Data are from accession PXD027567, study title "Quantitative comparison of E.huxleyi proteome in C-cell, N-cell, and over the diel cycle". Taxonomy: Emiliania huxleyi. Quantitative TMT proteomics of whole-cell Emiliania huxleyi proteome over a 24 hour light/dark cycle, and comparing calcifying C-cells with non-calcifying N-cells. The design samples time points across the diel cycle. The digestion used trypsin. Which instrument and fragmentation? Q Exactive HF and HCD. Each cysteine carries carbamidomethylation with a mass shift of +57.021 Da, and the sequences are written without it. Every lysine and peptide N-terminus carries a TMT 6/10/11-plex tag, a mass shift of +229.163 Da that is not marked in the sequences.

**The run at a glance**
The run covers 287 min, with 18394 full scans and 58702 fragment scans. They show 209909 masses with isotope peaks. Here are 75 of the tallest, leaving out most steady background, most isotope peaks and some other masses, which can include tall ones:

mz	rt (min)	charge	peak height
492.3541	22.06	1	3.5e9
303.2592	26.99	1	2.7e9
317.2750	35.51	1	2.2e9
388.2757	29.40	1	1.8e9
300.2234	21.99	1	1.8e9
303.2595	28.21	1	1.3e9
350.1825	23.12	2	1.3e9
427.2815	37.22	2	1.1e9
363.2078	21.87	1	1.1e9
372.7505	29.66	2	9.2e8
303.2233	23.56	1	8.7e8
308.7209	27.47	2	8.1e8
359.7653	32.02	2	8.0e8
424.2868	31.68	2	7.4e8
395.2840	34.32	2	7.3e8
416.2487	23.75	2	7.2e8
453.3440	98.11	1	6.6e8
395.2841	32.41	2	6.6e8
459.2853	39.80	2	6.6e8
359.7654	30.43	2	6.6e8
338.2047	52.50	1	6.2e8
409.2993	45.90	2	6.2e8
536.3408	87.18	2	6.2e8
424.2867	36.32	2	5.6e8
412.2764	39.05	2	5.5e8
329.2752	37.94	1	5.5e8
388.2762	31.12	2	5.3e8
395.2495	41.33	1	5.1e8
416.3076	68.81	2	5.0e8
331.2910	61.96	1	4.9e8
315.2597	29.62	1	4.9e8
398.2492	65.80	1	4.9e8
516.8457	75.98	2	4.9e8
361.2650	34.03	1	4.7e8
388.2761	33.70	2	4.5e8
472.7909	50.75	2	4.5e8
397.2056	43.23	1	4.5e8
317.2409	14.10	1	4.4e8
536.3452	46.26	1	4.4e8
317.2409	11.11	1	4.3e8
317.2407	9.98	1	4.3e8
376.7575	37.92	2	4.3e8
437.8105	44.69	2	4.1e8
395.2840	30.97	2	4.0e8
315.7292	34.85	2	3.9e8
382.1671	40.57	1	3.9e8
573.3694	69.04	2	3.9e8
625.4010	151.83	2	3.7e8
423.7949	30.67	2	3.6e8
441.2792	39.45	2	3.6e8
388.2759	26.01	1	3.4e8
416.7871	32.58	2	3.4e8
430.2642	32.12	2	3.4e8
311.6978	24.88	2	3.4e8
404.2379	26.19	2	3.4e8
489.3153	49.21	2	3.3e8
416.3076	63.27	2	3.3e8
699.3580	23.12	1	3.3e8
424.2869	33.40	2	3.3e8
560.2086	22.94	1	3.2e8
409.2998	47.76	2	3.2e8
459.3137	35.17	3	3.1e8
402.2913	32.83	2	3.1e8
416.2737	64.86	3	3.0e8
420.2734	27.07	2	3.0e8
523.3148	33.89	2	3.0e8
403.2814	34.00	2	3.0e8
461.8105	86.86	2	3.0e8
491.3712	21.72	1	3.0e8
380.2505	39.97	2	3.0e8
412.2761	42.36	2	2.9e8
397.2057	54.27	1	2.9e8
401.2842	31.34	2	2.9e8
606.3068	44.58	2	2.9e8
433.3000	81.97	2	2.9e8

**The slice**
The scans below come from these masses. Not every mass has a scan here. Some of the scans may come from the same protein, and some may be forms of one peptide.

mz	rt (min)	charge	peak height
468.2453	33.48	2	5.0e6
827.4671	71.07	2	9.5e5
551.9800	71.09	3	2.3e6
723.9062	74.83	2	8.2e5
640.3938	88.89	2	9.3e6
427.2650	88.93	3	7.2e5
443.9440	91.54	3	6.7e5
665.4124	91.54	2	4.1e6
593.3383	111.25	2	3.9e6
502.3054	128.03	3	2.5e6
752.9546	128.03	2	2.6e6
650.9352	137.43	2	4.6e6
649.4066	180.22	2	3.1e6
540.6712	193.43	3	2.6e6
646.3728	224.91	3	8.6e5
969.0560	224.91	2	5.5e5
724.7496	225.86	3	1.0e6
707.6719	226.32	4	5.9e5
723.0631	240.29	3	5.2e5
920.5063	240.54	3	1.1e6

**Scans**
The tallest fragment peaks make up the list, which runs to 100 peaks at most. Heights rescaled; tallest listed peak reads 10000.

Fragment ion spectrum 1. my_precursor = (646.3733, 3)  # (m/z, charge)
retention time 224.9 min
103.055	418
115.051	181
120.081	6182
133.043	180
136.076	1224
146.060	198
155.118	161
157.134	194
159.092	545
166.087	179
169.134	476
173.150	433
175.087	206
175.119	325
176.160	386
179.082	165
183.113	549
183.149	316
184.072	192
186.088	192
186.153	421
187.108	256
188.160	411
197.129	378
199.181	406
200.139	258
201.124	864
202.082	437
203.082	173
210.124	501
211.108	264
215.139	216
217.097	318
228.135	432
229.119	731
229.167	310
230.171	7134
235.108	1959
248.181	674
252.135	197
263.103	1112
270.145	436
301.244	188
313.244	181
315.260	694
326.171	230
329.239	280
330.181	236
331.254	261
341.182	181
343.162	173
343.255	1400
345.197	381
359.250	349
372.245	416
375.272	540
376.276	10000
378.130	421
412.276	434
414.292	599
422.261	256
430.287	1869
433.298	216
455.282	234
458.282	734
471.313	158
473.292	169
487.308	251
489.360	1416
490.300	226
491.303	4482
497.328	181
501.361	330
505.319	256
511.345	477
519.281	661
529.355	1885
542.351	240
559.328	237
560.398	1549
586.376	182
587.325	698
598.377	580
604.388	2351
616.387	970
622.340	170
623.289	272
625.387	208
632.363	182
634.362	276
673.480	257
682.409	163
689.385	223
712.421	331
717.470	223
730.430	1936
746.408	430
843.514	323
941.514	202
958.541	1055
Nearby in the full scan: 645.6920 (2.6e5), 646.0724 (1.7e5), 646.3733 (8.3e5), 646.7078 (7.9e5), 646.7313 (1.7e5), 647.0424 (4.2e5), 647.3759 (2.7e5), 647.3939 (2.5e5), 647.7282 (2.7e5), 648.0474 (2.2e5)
Candidates, best first:
1) ISVSNLDFDLLDK, probability 99%
Source protein: TauD/TfdA-like domain-containing protein (EMIHUDRAFT_440046, R1FZ36)
Annotation: 376.276 = y1+, 491.303 = y2+, 604.388 = y3+, 717.470 = y4+, 343.255 = b1+, 430.287 = b2+, 529.355 = b3+, 616.387 = b4+, 730.430 = b5+, 843.514 = b6+, 958.541 = b7+, 359.250 = y1-NH3+, 473.292 = y2-H2O+, 586.376 = y3-H2O+, 412.276 = b2-H2O+, 511.345 = b3-H2O+, 598.377 = b4-H2O+, 712.421 = b5-H2O+, 941.514 = b7-NH3+, 315.260 = a1+, 501.361 = a3+, 184.072 = internal SN-H2O, 187.108 = internal SV, 200.139 = internal NL-CO, 201.124 = internal LD-CO, 202.082 = internal SN, 228.135 = internal NL, 229.119 = internal LD, 235.108 = internal DF-CO, 263.103 = internal DF, 343.162 = internal NLD, 378.130 = internal DFD, 120.081 = imm F, 230.171 = tag ion

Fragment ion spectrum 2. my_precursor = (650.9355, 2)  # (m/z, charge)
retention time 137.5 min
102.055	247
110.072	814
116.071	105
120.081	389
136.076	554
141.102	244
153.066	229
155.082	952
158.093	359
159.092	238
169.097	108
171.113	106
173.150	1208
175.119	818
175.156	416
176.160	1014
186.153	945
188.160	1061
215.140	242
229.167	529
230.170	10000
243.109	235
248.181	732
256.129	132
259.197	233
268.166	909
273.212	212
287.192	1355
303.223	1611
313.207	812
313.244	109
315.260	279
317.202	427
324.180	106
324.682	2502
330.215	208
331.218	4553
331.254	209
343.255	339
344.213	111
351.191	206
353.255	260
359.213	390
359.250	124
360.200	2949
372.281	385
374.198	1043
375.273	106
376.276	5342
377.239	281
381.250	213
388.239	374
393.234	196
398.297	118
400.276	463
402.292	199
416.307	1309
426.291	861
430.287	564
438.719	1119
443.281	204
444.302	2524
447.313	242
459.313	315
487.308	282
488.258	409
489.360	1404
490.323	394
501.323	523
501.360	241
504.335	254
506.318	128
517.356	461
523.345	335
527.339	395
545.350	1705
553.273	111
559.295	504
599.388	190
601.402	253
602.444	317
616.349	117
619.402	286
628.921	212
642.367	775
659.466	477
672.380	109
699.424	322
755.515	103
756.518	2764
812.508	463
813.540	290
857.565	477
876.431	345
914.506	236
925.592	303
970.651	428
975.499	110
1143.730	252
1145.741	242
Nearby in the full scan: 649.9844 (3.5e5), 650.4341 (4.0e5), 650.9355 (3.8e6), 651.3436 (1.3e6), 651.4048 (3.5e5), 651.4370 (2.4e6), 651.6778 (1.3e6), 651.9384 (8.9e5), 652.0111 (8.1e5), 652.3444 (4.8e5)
Candidates, best first:
1) TITPGLLK, probability 99%
Source protein: Uncharacterized protein (EHUX00137_LOCUS22984, R1CWX3)
Annotation: 376.276 = y1+, 489.360 = y2+, 602.444 = y3+, 659.466 = y4+, 756.518 = y5+, 857.565 = y6+, 970.651 = y7+, 331.218 = b1+, 444.302 = b2+, 545.350 = b3+, 699.424 = b5+, 812.508 = b6+, 925.592 = b7+, 359.250 = y1-NH3+, 426.291 = b2-H2O+, 527.339 = b3-H2O+, 303.223 = a1+, 416.307 = a2+, 517.356 = a3+, 256.129 = internal TPG, 268.166 = internal PGL, 381.250 = internal PGLL, 230.170 = tag ion

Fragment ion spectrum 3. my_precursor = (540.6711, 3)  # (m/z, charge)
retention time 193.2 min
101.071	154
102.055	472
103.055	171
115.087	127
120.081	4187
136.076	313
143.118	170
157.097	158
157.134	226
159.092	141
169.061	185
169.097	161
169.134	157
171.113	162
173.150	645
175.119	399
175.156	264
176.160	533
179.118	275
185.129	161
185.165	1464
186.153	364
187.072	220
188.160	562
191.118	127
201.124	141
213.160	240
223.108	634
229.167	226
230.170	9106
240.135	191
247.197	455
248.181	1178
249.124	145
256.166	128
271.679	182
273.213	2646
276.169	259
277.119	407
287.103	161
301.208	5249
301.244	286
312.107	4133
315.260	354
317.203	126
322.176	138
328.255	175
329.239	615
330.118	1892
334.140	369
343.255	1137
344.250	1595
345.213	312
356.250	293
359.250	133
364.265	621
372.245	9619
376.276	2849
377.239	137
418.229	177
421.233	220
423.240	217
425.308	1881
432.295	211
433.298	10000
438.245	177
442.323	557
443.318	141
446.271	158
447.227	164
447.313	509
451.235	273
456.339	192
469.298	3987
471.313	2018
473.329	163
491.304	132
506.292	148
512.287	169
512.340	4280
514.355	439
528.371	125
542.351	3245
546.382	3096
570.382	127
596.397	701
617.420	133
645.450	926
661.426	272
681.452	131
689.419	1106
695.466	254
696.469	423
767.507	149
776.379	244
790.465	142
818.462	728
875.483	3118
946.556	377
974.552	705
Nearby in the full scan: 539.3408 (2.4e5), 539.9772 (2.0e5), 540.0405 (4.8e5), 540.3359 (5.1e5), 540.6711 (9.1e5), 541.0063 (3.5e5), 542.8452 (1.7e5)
Candidates, best first: unidentified

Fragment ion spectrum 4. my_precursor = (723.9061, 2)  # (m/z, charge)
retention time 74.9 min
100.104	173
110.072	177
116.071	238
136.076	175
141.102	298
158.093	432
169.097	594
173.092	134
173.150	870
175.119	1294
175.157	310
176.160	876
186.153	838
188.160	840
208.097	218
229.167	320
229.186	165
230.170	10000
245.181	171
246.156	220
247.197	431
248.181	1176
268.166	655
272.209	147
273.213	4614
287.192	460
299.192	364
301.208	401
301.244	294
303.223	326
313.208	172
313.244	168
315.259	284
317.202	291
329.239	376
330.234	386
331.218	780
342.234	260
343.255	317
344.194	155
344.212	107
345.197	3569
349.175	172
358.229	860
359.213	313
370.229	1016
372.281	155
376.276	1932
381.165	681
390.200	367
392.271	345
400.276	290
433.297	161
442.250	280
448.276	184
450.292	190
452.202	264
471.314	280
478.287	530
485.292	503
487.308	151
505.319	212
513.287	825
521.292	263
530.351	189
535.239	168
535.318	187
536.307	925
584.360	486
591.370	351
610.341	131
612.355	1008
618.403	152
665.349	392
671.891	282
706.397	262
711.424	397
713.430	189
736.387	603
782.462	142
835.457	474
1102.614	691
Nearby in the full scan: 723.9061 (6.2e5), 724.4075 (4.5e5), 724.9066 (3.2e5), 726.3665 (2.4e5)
Candidates, best first:
1) DPAVVAECK, probability 99%
Source protein: glutamate synthase (ferredoxin) (EMIHUDRAFT_467437, R1F876)
Annotation: 376.276 = y1+, 536.307 = y2+, 665.349 = y3+, 736.387 = y4+, 835.457 = y5+, 1102.614 = y8+, 345.197 = b1+, 442.250 = b2+, 513.287 = b3+, 612.355 = b4+, 711.424 = b5+, 782.462 = b6+, 317.202 = a1+, 485.292 = a3+, 584.360 = a4+, 268.166 = internal PAV, 230.170 = tag ion

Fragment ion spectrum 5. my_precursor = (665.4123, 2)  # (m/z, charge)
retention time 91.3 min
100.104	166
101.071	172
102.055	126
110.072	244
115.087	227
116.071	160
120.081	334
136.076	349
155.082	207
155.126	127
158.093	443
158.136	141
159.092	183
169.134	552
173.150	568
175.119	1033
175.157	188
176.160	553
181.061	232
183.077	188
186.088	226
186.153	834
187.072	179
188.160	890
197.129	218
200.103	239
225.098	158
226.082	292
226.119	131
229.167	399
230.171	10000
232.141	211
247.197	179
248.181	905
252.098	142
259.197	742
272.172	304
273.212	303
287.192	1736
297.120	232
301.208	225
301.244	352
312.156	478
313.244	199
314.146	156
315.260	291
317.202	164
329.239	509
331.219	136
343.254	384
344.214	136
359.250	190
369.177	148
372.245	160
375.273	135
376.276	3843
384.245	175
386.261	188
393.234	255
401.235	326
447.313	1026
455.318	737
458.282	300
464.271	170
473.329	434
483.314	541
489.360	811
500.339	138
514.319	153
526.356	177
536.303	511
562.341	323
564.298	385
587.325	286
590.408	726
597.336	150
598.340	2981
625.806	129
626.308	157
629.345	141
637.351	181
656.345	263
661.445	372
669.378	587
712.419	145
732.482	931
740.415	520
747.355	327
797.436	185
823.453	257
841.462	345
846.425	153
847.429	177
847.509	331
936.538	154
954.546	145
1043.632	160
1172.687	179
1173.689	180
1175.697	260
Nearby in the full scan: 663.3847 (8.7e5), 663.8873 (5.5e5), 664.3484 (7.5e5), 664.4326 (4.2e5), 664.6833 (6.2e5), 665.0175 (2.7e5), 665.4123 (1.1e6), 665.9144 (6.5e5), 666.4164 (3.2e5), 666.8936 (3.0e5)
Candidates, best first:
1) GPVDAATLK, probability 99%
Source protein: Uncharacterized protein (EHUX00137_LOCUS22984, R1CWX3)
Annotation: 376.276 = y1+, 489.360 = y2+, 590.408 = y3+, 661.445 = y4+, 732.482 = y5+, 847.509 = y6+, 1043.632 = y8+, 287.192 = b1+, 384.245 = b2+, 483.314 = b3+, 598.340 = b4+, 669.378 = b5+, 740.415 = b6+, 841.462 = b7+, 954.546 = b8+, 359.250 = y1-NH3+, 823.453 = b7-H2O+, 936.538 = b8-H2O+, 259.197 = a1+, 455.318 = a3+, 712.419 = a6+, 312.156 = internal PVD, 230.171 = tag ion

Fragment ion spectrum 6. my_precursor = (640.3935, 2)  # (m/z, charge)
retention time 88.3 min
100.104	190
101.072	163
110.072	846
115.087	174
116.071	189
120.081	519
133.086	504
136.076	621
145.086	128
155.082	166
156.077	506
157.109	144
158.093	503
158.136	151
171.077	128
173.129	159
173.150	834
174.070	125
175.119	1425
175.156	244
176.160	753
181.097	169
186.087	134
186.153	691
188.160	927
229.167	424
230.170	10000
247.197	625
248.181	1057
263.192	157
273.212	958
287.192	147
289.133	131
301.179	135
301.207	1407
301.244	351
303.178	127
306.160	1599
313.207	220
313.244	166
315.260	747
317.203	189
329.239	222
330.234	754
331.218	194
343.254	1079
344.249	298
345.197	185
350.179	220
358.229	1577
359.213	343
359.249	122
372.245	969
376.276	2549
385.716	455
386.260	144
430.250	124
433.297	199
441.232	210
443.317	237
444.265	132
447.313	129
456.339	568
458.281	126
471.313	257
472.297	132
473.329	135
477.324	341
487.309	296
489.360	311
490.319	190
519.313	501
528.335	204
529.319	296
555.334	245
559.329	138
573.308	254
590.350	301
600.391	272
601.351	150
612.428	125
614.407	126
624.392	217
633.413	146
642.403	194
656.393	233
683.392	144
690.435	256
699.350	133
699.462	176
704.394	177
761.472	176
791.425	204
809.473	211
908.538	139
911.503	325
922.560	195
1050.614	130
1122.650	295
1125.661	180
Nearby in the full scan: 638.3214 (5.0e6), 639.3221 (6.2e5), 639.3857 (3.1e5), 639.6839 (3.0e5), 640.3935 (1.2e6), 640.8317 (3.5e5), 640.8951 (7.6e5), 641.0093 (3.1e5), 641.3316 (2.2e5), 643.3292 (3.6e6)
Candidates, best first:
1) AAFAGGSIK, probability 99%
Source protein: CS domain-containing protein (EHUX00137_LOCUS46695, A0A7S3TYU9)
Annotation: 376.276 = y1+, 489.360 = y2+, 633.413 = y4+, 690.435 = y5+, 761.472 = y6+, 908.538 = y7+, 301.207 = b1+, 372.245 = b2+, 519.313 = b3+, 590.350 = b4+, 704.394 = b6+, 791.425 = b7+, 359.249 = y1-NH3+, 273.212 = a1+, 344.249 = a2+, 120.081 = imm F, 230.170 = tag ion

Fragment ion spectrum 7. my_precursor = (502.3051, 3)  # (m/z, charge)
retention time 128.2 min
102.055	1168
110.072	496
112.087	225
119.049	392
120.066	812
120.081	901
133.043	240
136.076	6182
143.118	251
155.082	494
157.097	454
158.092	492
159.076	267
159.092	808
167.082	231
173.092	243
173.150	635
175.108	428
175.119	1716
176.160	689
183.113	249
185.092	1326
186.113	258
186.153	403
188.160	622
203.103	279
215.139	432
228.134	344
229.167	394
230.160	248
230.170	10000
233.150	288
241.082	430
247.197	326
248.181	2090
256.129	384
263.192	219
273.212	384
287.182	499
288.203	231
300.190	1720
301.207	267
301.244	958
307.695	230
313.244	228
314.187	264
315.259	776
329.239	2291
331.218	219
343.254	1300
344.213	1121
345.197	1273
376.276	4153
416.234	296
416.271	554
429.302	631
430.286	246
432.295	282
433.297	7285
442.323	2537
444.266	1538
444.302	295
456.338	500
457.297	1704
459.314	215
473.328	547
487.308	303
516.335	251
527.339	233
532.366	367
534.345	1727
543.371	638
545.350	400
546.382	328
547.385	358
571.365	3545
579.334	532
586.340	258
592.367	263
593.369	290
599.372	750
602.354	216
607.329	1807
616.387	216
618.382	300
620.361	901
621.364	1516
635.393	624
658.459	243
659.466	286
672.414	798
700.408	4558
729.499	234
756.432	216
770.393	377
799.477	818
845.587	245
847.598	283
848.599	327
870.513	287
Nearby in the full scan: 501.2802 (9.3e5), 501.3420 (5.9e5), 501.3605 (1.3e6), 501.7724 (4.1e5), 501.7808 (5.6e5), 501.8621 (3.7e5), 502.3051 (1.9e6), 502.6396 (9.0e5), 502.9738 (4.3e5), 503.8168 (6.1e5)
Candidates, best first:
1) VLEEVATTGK, probability 99%
Source protein: Uncharacterized protein (EHUX00137_LOCUS22984, R1CWX3)
Annotation: 376.276 = y1+, 433.297 = y2+, 534.345 = y3+, 635.393 = y4+, 329.239 = b1+, 442.323 = b2+, 571.365 = b3+, 700.408 = b4+, 799.477 = b5+, 870.513 = b6+, 416.271 = y2-NH3+, 516.335 = y3-H2O+, 301.244 = a1+, 543.371 = a3+, 672.414 = a4+, 102.055 = imm E, 230.170 = tag ion

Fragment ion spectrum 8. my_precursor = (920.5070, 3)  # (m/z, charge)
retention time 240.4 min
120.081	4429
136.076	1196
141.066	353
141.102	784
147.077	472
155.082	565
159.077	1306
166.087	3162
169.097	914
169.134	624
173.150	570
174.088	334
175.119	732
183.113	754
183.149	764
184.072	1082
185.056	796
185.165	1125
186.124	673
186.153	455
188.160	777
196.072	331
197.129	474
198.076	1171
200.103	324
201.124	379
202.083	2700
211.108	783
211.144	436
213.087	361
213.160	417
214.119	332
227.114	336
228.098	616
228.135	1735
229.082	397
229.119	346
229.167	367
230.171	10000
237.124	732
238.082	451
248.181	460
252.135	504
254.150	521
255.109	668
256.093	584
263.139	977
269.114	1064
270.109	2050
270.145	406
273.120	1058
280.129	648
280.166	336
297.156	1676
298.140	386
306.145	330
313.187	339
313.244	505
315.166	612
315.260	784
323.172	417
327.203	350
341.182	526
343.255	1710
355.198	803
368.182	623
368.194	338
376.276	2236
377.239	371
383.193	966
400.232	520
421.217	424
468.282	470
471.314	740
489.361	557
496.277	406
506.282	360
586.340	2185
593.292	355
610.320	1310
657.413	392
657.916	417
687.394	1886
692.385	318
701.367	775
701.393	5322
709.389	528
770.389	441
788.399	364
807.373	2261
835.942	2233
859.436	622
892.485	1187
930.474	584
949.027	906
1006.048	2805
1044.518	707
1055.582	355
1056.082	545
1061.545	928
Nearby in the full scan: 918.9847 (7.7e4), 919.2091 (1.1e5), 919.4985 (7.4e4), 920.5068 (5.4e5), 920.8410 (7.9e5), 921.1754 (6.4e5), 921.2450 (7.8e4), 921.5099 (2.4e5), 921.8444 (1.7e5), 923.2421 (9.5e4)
Candidates, best first:
1) LQDDSAANKPGDLLNVVLNSAF, probability 99%
Source protein: TauD/TfdA-like domain-containing protein (EMIHUDRAFT_440046, R1FZ36)
Annotation: 166.087 = y1+, 237.124 = y2+, 343.255 = b1+, 471.314 = b2+, 586.340 = b3+, 701.367 = b4+, 788.399 = b5+, 859.436 = b6+, 930.474 = b7+, 1044.518 = b8+, 701.393 = b9++, 835.942 = b12++, 892.485 = b13++, 949.027 = b14++, 1006.048 = b15++, 1055.582 = b16++, 306.145 = y3-H2O+, 770.389 = b5-H2O+, 692.385 = b9-H2O++, 315.260 = a1+, 255.109 = internal NSA-H2O, 270.109 = internal PGD, 273.120 = internal NSA, 297.156 = internal LNS-H2O, 313.187 = internal NVV, 315.166 = internal LNS, 327.203 = internal LNV, 383.193 = internal PGDL, 496.277 = internal PGDLL, 610.320 = internal PGDLLN, 120.081 = imm F, 230.171 = tag ion, 1056.082 = b16++ M+1

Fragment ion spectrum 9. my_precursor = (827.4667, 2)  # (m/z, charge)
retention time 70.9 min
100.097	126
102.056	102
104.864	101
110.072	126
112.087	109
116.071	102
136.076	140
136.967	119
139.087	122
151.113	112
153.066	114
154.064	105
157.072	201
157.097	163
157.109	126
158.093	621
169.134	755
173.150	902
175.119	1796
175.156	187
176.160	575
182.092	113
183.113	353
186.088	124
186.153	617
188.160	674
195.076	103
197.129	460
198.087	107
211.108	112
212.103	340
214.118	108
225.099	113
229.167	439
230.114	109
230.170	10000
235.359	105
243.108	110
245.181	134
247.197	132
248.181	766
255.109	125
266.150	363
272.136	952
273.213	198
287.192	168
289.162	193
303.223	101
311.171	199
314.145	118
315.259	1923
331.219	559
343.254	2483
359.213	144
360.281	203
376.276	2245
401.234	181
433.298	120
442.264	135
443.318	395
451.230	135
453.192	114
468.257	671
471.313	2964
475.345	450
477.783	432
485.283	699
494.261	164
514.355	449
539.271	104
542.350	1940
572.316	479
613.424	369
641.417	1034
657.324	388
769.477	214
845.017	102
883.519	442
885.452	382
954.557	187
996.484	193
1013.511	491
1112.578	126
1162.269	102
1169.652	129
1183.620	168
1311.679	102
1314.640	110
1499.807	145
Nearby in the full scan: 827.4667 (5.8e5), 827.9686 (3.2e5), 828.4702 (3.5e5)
Candidates, best first:
1) LQAVQNAQSPVNR, probability 99%
Source protein: TauD/TfdA-like domain-containing protein (EMIHUDRAFT_440046, R1FZ36)
Annotation: 175.119 = y1+, 289.162 = y2+, 485.283 = y4+, 572.316 = y5+, 885.452 = y8+, 1013.511 = y9+, 1112.578 = y10+, 1183.620 = y11+, 1311.679 = y12+, 343.254 = b1+, 471.313 = b2+, 542.350 = b3+, 641.417 = b4+, 769.477 = b5+, 883.519 = b6+, 954.557 = b7+, 1169.652 = b9+, 157.109 = y1-H2O+, 158.093 = y1-NH3+, 272.136 = y2-NH3+, 468.257 = y4-NH3+, 996.484 = y9-NH3+, 315.259 = a1+, 443.318 = a2+, 514.355 = a3+, 613.424 = a4+, 169.134 = internal PV-CO, 186.088 = internal NA, 197.129 = internal PV, 214.118 = internal VN, 243.108 = internal QN, 311.171 = internal PVN, 314.145 = internal QNA, 112.087 = imm R-NH3, 230.170 = tag ion

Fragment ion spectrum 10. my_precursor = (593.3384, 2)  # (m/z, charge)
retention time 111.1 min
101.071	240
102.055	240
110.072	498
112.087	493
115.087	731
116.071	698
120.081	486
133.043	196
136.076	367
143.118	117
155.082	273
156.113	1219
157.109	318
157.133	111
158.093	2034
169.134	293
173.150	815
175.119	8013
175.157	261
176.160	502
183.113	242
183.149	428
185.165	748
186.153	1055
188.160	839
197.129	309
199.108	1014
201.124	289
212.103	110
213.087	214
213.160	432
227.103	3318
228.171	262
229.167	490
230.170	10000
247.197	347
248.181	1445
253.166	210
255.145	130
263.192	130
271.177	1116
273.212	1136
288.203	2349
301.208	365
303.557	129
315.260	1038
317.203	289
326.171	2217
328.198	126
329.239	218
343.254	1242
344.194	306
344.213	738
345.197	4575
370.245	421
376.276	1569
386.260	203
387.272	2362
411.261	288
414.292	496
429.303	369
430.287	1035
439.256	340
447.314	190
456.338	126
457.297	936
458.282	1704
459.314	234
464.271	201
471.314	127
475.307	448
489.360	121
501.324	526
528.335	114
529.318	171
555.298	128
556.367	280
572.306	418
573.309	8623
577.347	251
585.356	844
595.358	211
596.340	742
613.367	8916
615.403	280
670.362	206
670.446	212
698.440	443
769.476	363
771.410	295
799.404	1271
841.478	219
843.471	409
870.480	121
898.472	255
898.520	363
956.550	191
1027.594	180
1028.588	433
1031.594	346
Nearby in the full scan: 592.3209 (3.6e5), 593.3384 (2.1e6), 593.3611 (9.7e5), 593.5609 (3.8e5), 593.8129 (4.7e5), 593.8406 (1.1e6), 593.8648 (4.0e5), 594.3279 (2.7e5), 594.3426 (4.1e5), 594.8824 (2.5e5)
Candidates, best first:
1) DLDPEVLR, probability 95%
Source protein: TauD/TfdA-like domain-containing protein (EMIHUDRAFT_440046, R1FZ36)
Annotation: 175.119 = y1+, 288.203 = y2+, 387.272 = y3+, 613.367 = y5+, 841.478 = y7+, 345.197 = b1+, 458.282 = b2+, 573.309 = b3+, 670.362 = b4+, 799.404 = b5+, 898.472 = b6+, 157.109 = y1-H2O+, 158.093 = y1-NH3+, 271.177 = y2-NH3+, 370.245 = y3-NH3+, 595.358 = y5-H2O+, 596.340 = y5-NH3+, 555.298 = b3-H2O+, 317.203 = a1+, 430.287 = a2+, 771.410 = a5+, 870.480 = a6+, 185.165 = internal VL-CO, 199.108 = internal PE-CO, 213.087 = internal DP, 213.160 = internal VL, 227.103 = internal PE, 326.171 = internal LDP, 439.256 = internal PEVL, 102.055 = imm E, 112.087 = imm R-NH3, 230.170 = tag ion

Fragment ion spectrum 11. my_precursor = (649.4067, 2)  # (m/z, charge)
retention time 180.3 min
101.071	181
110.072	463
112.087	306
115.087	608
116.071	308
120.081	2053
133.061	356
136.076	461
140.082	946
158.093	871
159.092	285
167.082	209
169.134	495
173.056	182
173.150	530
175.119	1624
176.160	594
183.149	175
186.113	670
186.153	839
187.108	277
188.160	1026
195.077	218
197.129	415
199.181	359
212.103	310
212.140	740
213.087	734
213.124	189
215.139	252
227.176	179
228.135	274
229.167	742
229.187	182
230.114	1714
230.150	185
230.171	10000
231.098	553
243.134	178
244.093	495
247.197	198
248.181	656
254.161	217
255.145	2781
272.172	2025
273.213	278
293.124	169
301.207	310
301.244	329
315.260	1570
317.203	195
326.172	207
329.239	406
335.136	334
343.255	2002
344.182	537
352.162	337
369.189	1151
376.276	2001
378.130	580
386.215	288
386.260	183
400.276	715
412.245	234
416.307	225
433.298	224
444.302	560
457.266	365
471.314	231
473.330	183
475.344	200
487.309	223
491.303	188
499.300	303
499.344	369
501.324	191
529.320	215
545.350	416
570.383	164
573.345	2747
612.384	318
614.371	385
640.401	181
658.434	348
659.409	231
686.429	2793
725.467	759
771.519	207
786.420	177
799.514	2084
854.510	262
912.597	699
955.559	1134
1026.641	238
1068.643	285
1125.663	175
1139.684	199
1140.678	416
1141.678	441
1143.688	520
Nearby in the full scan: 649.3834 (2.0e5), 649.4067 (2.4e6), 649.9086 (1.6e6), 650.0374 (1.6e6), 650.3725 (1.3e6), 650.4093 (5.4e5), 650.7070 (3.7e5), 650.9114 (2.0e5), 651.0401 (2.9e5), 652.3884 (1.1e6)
Candidates, best first:
1) LTELLLNPR, probability 99%
Source protein: Uncharacterized protein (EHUX00137_LOCUS22984, R1CWX3)
Annotation: 175.119 = y1+, 272.172 = y2+, 386.215 = y3+, 499.300 = y4+, 612.384 = y5+, 725.467 = y6+, 854.510 = y7+, 955.559 = y8+, 343.255 = b1+, 444.302 = b2+, 573.345 = b3+, 686.429 = b4+, 799.514 = b5+, 912.597 = b6+, 1026.641 = b7+, 158.093 = y1-NH3+, 254.161 = y2-H2O+, 255.145 = y2-NH3+, 369.189 = y3-NH3+, 315.260 = a1+, 416.307 = a2+, 545.350 = a3+, 658.434 = a4+, 771.519 = a5+, 640.401 = parent-H2O++, 326.172 = internal TEL-H2O, 344.182 = internal TEL, 457.266 = internal TELL, 112.087 = imm R-NH3, 230.171 = tag ion

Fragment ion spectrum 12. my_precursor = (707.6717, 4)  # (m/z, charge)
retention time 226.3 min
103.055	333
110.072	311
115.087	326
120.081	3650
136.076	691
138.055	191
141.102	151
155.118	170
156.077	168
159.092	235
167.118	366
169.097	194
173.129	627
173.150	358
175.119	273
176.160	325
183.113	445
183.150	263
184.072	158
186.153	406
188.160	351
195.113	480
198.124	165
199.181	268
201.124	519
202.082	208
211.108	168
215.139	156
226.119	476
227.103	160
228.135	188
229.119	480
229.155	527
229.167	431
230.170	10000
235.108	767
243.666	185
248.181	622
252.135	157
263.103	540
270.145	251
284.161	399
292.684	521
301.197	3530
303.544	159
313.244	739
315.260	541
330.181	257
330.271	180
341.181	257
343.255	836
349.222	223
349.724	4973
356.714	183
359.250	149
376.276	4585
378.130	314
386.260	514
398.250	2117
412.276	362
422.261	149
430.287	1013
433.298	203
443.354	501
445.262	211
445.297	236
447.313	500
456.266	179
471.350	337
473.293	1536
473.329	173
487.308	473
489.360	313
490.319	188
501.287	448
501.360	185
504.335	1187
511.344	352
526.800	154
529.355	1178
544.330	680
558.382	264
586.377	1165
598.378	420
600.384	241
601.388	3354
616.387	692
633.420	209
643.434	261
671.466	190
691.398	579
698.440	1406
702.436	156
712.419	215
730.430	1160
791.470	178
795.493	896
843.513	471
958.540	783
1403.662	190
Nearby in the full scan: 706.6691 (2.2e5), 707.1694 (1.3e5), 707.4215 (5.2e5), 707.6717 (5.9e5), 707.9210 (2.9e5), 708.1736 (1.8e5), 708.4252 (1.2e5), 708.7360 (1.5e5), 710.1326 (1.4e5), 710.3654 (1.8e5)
Candidates, best first:
1) ISVSNLDFDLLDKLPPPQK at M+1, probability 99%
Source protein: TauD/TfdA-like domain-containing protein (EMIHUDRAFT_440046, R1FZ36)
Annotation: 376.276 = y1+, 504.335 = y2+, 601.388 = y3+, 301.197 = y3++, 698.440 = y4+, 349.724 = y4++, 795.493 = y5+, 398.250 = y5++, 633.420 = y7++, 343.255 = b1+, 430.287 = b2+, 529.355 = b3+, 616.387 = b4+, 730.430 = b5+, 843.513 = b6+, 958.540 = b7+, 359.250 = y1-NH3+, 487.308 = y2-NH3+, 292.684 = y3-NH3++, 412.276 = b2-H2O+, 511.344 = b3-H2O+, 598.378 = b4-H2O+, 712.419 = b5-H2O+, 315.260 = a1+, 501.360 = a3+, 702.436 = a5+, 167.118 = internal PP-CO, 184.072 = internal SN-H2O, 195.113 = internal PP, 198.124 = internal PQ-CO, 201.124 = internal LD-CO, 202.082 = internal SN, 226.119 = internal PQ, 228.135 = internal NL, 229.119 = internal LD, 235.108 = internal DF-CO, 263.103 = internal DF, 378.130 = internal DFD, 443.354 = internal KL-CO, 445.297 = internal DK-CO, 471.350 = internal KL, 473.293 = internal DK, 586.377 = internal LDK, 120.081 = imm F, 230.170 = tag ion

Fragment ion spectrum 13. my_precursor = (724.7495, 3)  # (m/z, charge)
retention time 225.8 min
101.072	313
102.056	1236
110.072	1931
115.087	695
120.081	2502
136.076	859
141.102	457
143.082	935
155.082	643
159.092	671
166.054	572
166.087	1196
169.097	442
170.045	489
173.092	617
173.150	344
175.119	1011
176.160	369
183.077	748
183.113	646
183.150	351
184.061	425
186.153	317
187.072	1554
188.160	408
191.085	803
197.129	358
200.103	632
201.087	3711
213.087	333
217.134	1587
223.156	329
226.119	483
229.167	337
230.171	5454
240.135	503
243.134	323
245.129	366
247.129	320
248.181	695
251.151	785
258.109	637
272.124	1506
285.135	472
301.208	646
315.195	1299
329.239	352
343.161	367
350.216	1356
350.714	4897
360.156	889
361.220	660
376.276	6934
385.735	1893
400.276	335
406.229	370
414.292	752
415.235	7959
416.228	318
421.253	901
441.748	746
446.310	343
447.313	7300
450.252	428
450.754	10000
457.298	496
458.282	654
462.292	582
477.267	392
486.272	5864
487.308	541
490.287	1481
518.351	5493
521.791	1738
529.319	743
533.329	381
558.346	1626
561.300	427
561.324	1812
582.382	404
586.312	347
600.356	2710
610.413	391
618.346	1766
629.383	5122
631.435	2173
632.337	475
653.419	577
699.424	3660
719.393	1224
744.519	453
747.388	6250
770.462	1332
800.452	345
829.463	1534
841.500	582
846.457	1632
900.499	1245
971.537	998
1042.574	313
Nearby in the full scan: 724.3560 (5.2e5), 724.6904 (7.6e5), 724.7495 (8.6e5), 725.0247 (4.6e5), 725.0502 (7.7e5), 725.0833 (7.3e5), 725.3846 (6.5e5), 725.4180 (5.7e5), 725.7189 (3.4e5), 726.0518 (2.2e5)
Candidates, best first:
1) VSAAAAEAAAEAGELLAAK, probability 99%
Source protein: MoaB/Mog domain-containing protein (EHUX00137_LOCUS23558, A0A7S3SNL0)
Annotation: 376.276 = y1+, 447.313 = y2+, 518.351 = y3+, 631.435 = y4+, 744.519 = y5+, 329.239 = b1+, 487.308 = b3+, 558.346 = b4+, 629.383 = b5+, 829.463 = b7+, 900.499 = b8+, 971.537 = b9+, 1042.574 = b10+, 258.109 = internal EAG, 272.124 = internal AAE, 343.161 = internal AAAE, 102.056 = imm E, 230.171 = tag ion

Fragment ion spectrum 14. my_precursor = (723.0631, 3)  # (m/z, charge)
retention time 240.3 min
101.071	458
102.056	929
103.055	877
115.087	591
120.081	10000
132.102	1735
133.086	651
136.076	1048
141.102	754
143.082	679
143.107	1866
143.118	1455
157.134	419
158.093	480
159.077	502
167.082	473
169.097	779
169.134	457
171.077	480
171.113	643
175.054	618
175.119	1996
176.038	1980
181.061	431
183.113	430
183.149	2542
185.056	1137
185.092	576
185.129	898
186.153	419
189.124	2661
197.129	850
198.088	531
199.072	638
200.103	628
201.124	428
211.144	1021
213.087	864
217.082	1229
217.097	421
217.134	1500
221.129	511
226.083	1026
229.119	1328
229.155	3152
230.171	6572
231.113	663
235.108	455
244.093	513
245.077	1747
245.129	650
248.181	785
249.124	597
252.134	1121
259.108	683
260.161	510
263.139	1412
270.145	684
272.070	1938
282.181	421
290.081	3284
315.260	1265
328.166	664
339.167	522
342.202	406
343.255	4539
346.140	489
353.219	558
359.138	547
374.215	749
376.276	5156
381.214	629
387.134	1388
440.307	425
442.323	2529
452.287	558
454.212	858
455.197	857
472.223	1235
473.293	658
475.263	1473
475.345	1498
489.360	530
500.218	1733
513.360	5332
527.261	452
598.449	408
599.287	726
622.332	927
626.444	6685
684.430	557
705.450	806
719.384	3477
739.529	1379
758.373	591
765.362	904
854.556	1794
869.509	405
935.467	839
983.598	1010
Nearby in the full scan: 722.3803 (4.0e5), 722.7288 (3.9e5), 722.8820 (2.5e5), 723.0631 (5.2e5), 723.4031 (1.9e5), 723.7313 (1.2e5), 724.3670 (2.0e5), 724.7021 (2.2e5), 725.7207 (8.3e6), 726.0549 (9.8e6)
Candidates, best first:
1) LVALLDEFSETPFTAQR at M+1, probability 99%
Source protein: Uncharacterized protein (EHUX00137_LOCUS22984, R1CWX3)
Annotation: 175.119 = y1+, 374.215 = y3+, 475.263 = y4+, 622.332 = y5+, 719.384 = y6+, 343.255 = b1+, 442.323 = b2+, 513.360 = b3+, 626.444 = b4+, 739.529 = b5+, 854.556 = b6+, 983.598 = b7+, 158.093 = y1-NH3+, 315.260 = a1+, 598.449 = a4+, 342.202 = internal LLD, 101.071 = imm Q, 102.056 = imm E, 120.081 = imm F, 230.171 = tag ion

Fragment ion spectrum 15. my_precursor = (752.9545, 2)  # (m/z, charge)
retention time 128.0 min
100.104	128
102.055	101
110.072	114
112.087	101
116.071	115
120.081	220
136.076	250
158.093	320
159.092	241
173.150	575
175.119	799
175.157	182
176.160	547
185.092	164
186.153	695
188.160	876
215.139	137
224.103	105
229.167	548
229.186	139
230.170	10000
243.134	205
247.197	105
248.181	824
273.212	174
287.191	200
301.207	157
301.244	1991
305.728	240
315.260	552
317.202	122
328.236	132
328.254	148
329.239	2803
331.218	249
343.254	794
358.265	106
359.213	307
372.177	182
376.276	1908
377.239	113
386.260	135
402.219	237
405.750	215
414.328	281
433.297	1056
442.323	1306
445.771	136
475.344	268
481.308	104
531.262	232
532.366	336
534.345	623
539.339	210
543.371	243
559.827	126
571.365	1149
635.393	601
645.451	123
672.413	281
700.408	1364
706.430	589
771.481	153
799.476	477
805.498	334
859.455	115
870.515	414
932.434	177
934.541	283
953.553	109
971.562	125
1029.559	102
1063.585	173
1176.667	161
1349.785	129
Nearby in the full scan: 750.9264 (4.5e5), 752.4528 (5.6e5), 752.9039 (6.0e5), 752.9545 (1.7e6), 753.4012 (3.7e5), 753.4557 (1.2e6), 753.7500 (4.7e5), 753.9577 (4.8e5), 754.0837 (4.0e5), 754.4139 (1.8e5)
Same neutral mass as scan 7, in a different charge state and at about the same time. Shared peaks include that scan's b3+, b4+, b5+, b6+, y1+, y2+, y3+ and y4+.
Candidates, best first:
1) VLEEVATTGK, probability 99%
Source protein: Uncharacterized protein (EHUX00137_LOCUS22984, R1CWX3)
Annotation: 376.276 = y1+, 433.297 = y2+, 534.345 = y3+, 635.393 = y4+, 706.430 = y5+, 805.498 = y6+, 934.541 = y7+, 1063.585 = y8+, 1176.667 = y9+, 329.239 = b1+, 442.323 = b2+, 571.365 = b3+, 700.408 = b4+, 799.476 = b5+, 870.515 = b6+, 971.562 = b7+, 358.265 = y1-H2O+, 953.553 = b7-H2O+, 301.244 = a1+, 414.328 = a2+, 543.371 = a3+, 672.413 = a4+, 771.481 = a5+, 372.177 = internal LEE, 102.055 = imm E, 230.170 = tag ion
Further peaks fit a co-eluting peptide: IVCEQLGVK [z=2] - 475.344 = y2+, 532.366 = y3+, 645.451 = y4+, 859.455 = b5+, 1029.559 = b7+

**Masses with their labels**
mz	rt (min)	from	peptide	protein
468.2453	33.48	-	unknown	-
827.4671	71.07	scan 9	LQAVQNAQSPVNR	TauD/TfdA-like domain-containing protein (R1FZ36)
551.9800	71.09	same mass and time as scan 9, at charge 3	LQAVQNAQSPVNR	TauD/TfdA-like domain-containing protein (R1FZ36)
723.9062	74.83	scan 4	DPAVVAECK	glutamate synthase (ferredoxin) (R1F876)
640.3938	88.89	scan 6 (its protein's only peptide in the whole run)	AAFAGGSIK	CS domain-containing protein (A0A7S3TYU9) (rests on one peptide)
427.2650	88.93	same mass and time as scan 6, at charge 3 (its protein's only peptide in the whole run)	AAFAGGSIK	CS domain-containing protein (A0A7S3TYU9) (rests on one peptide)
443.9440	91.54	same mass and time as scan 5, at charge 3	GPVDAATLK	Uncharacterized protein (R1CWX3)
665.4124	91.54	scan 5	GPVDAATLK	Uncharacterized protein (R1CWX3)
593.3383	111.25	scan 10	DLDPEVLR	TauD/TfdA-like domain-containing protein (R1FZ36)
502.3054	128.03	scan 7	VLEEVATTGK	Uncharacterized protein (R1CWX3)
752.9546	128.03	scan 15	VLEEVATTGK	Uncharacterized protein (R1CWX3)
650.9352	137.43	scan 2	TITPGLLK	Uncharacterized protein (R1CWX3)
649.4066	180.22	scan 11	LTELLLNPR	Uncharacterized protein (R1CWX3)
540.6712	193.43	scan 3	unknown	-
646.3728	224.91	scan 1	ISVSNLDFDLLDK	TauD/TfdA-like domain-containing protein (R1FZ36)
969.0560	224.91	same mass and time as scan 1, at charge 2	ISVSNLDFDLLDK	TauD/TfdA-like domain-containing protein (R1FZ36)
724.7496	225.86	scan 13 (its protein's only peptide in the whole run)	VSAAAAEAAAEAGELLAAK	MoaB/Mog domain-containing protein (A0A7S3SNL0) (rests on one peptide)
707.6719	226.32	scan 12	ISVSNLDFDLLDKLPPPQK at M+1	TauD/TfdA-like domain-containing protein (R1FZ36)
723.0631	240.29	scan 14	LVALLDEFSETPFTAQR at M+1	Uncharacterized protein (R1CWX3)
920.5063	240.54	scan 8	LQDDSAANKPGDLLNVVLNSAF	TauD/TfdA-like domain-containing protein (R1FZ36)

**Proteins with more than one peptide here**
- Scans 1, 8, 9, 10 and 12: 5 peptides of TauD/TfdA-like domain-containing protein (EMIHUDRAFT_440046, R1FZ36). These scans cover residues 227-234, 243-261, 297-309 and 410-431 of its 431 residues.
- Scans 2, 5, 7, 11, 14 and 15: 5 peptides of Uncharacterized protein (EHUX00137_LOCUS22984, R1CWX3). These scans cover residues 2-10, 17-34 and 80-105 of its 168 residues.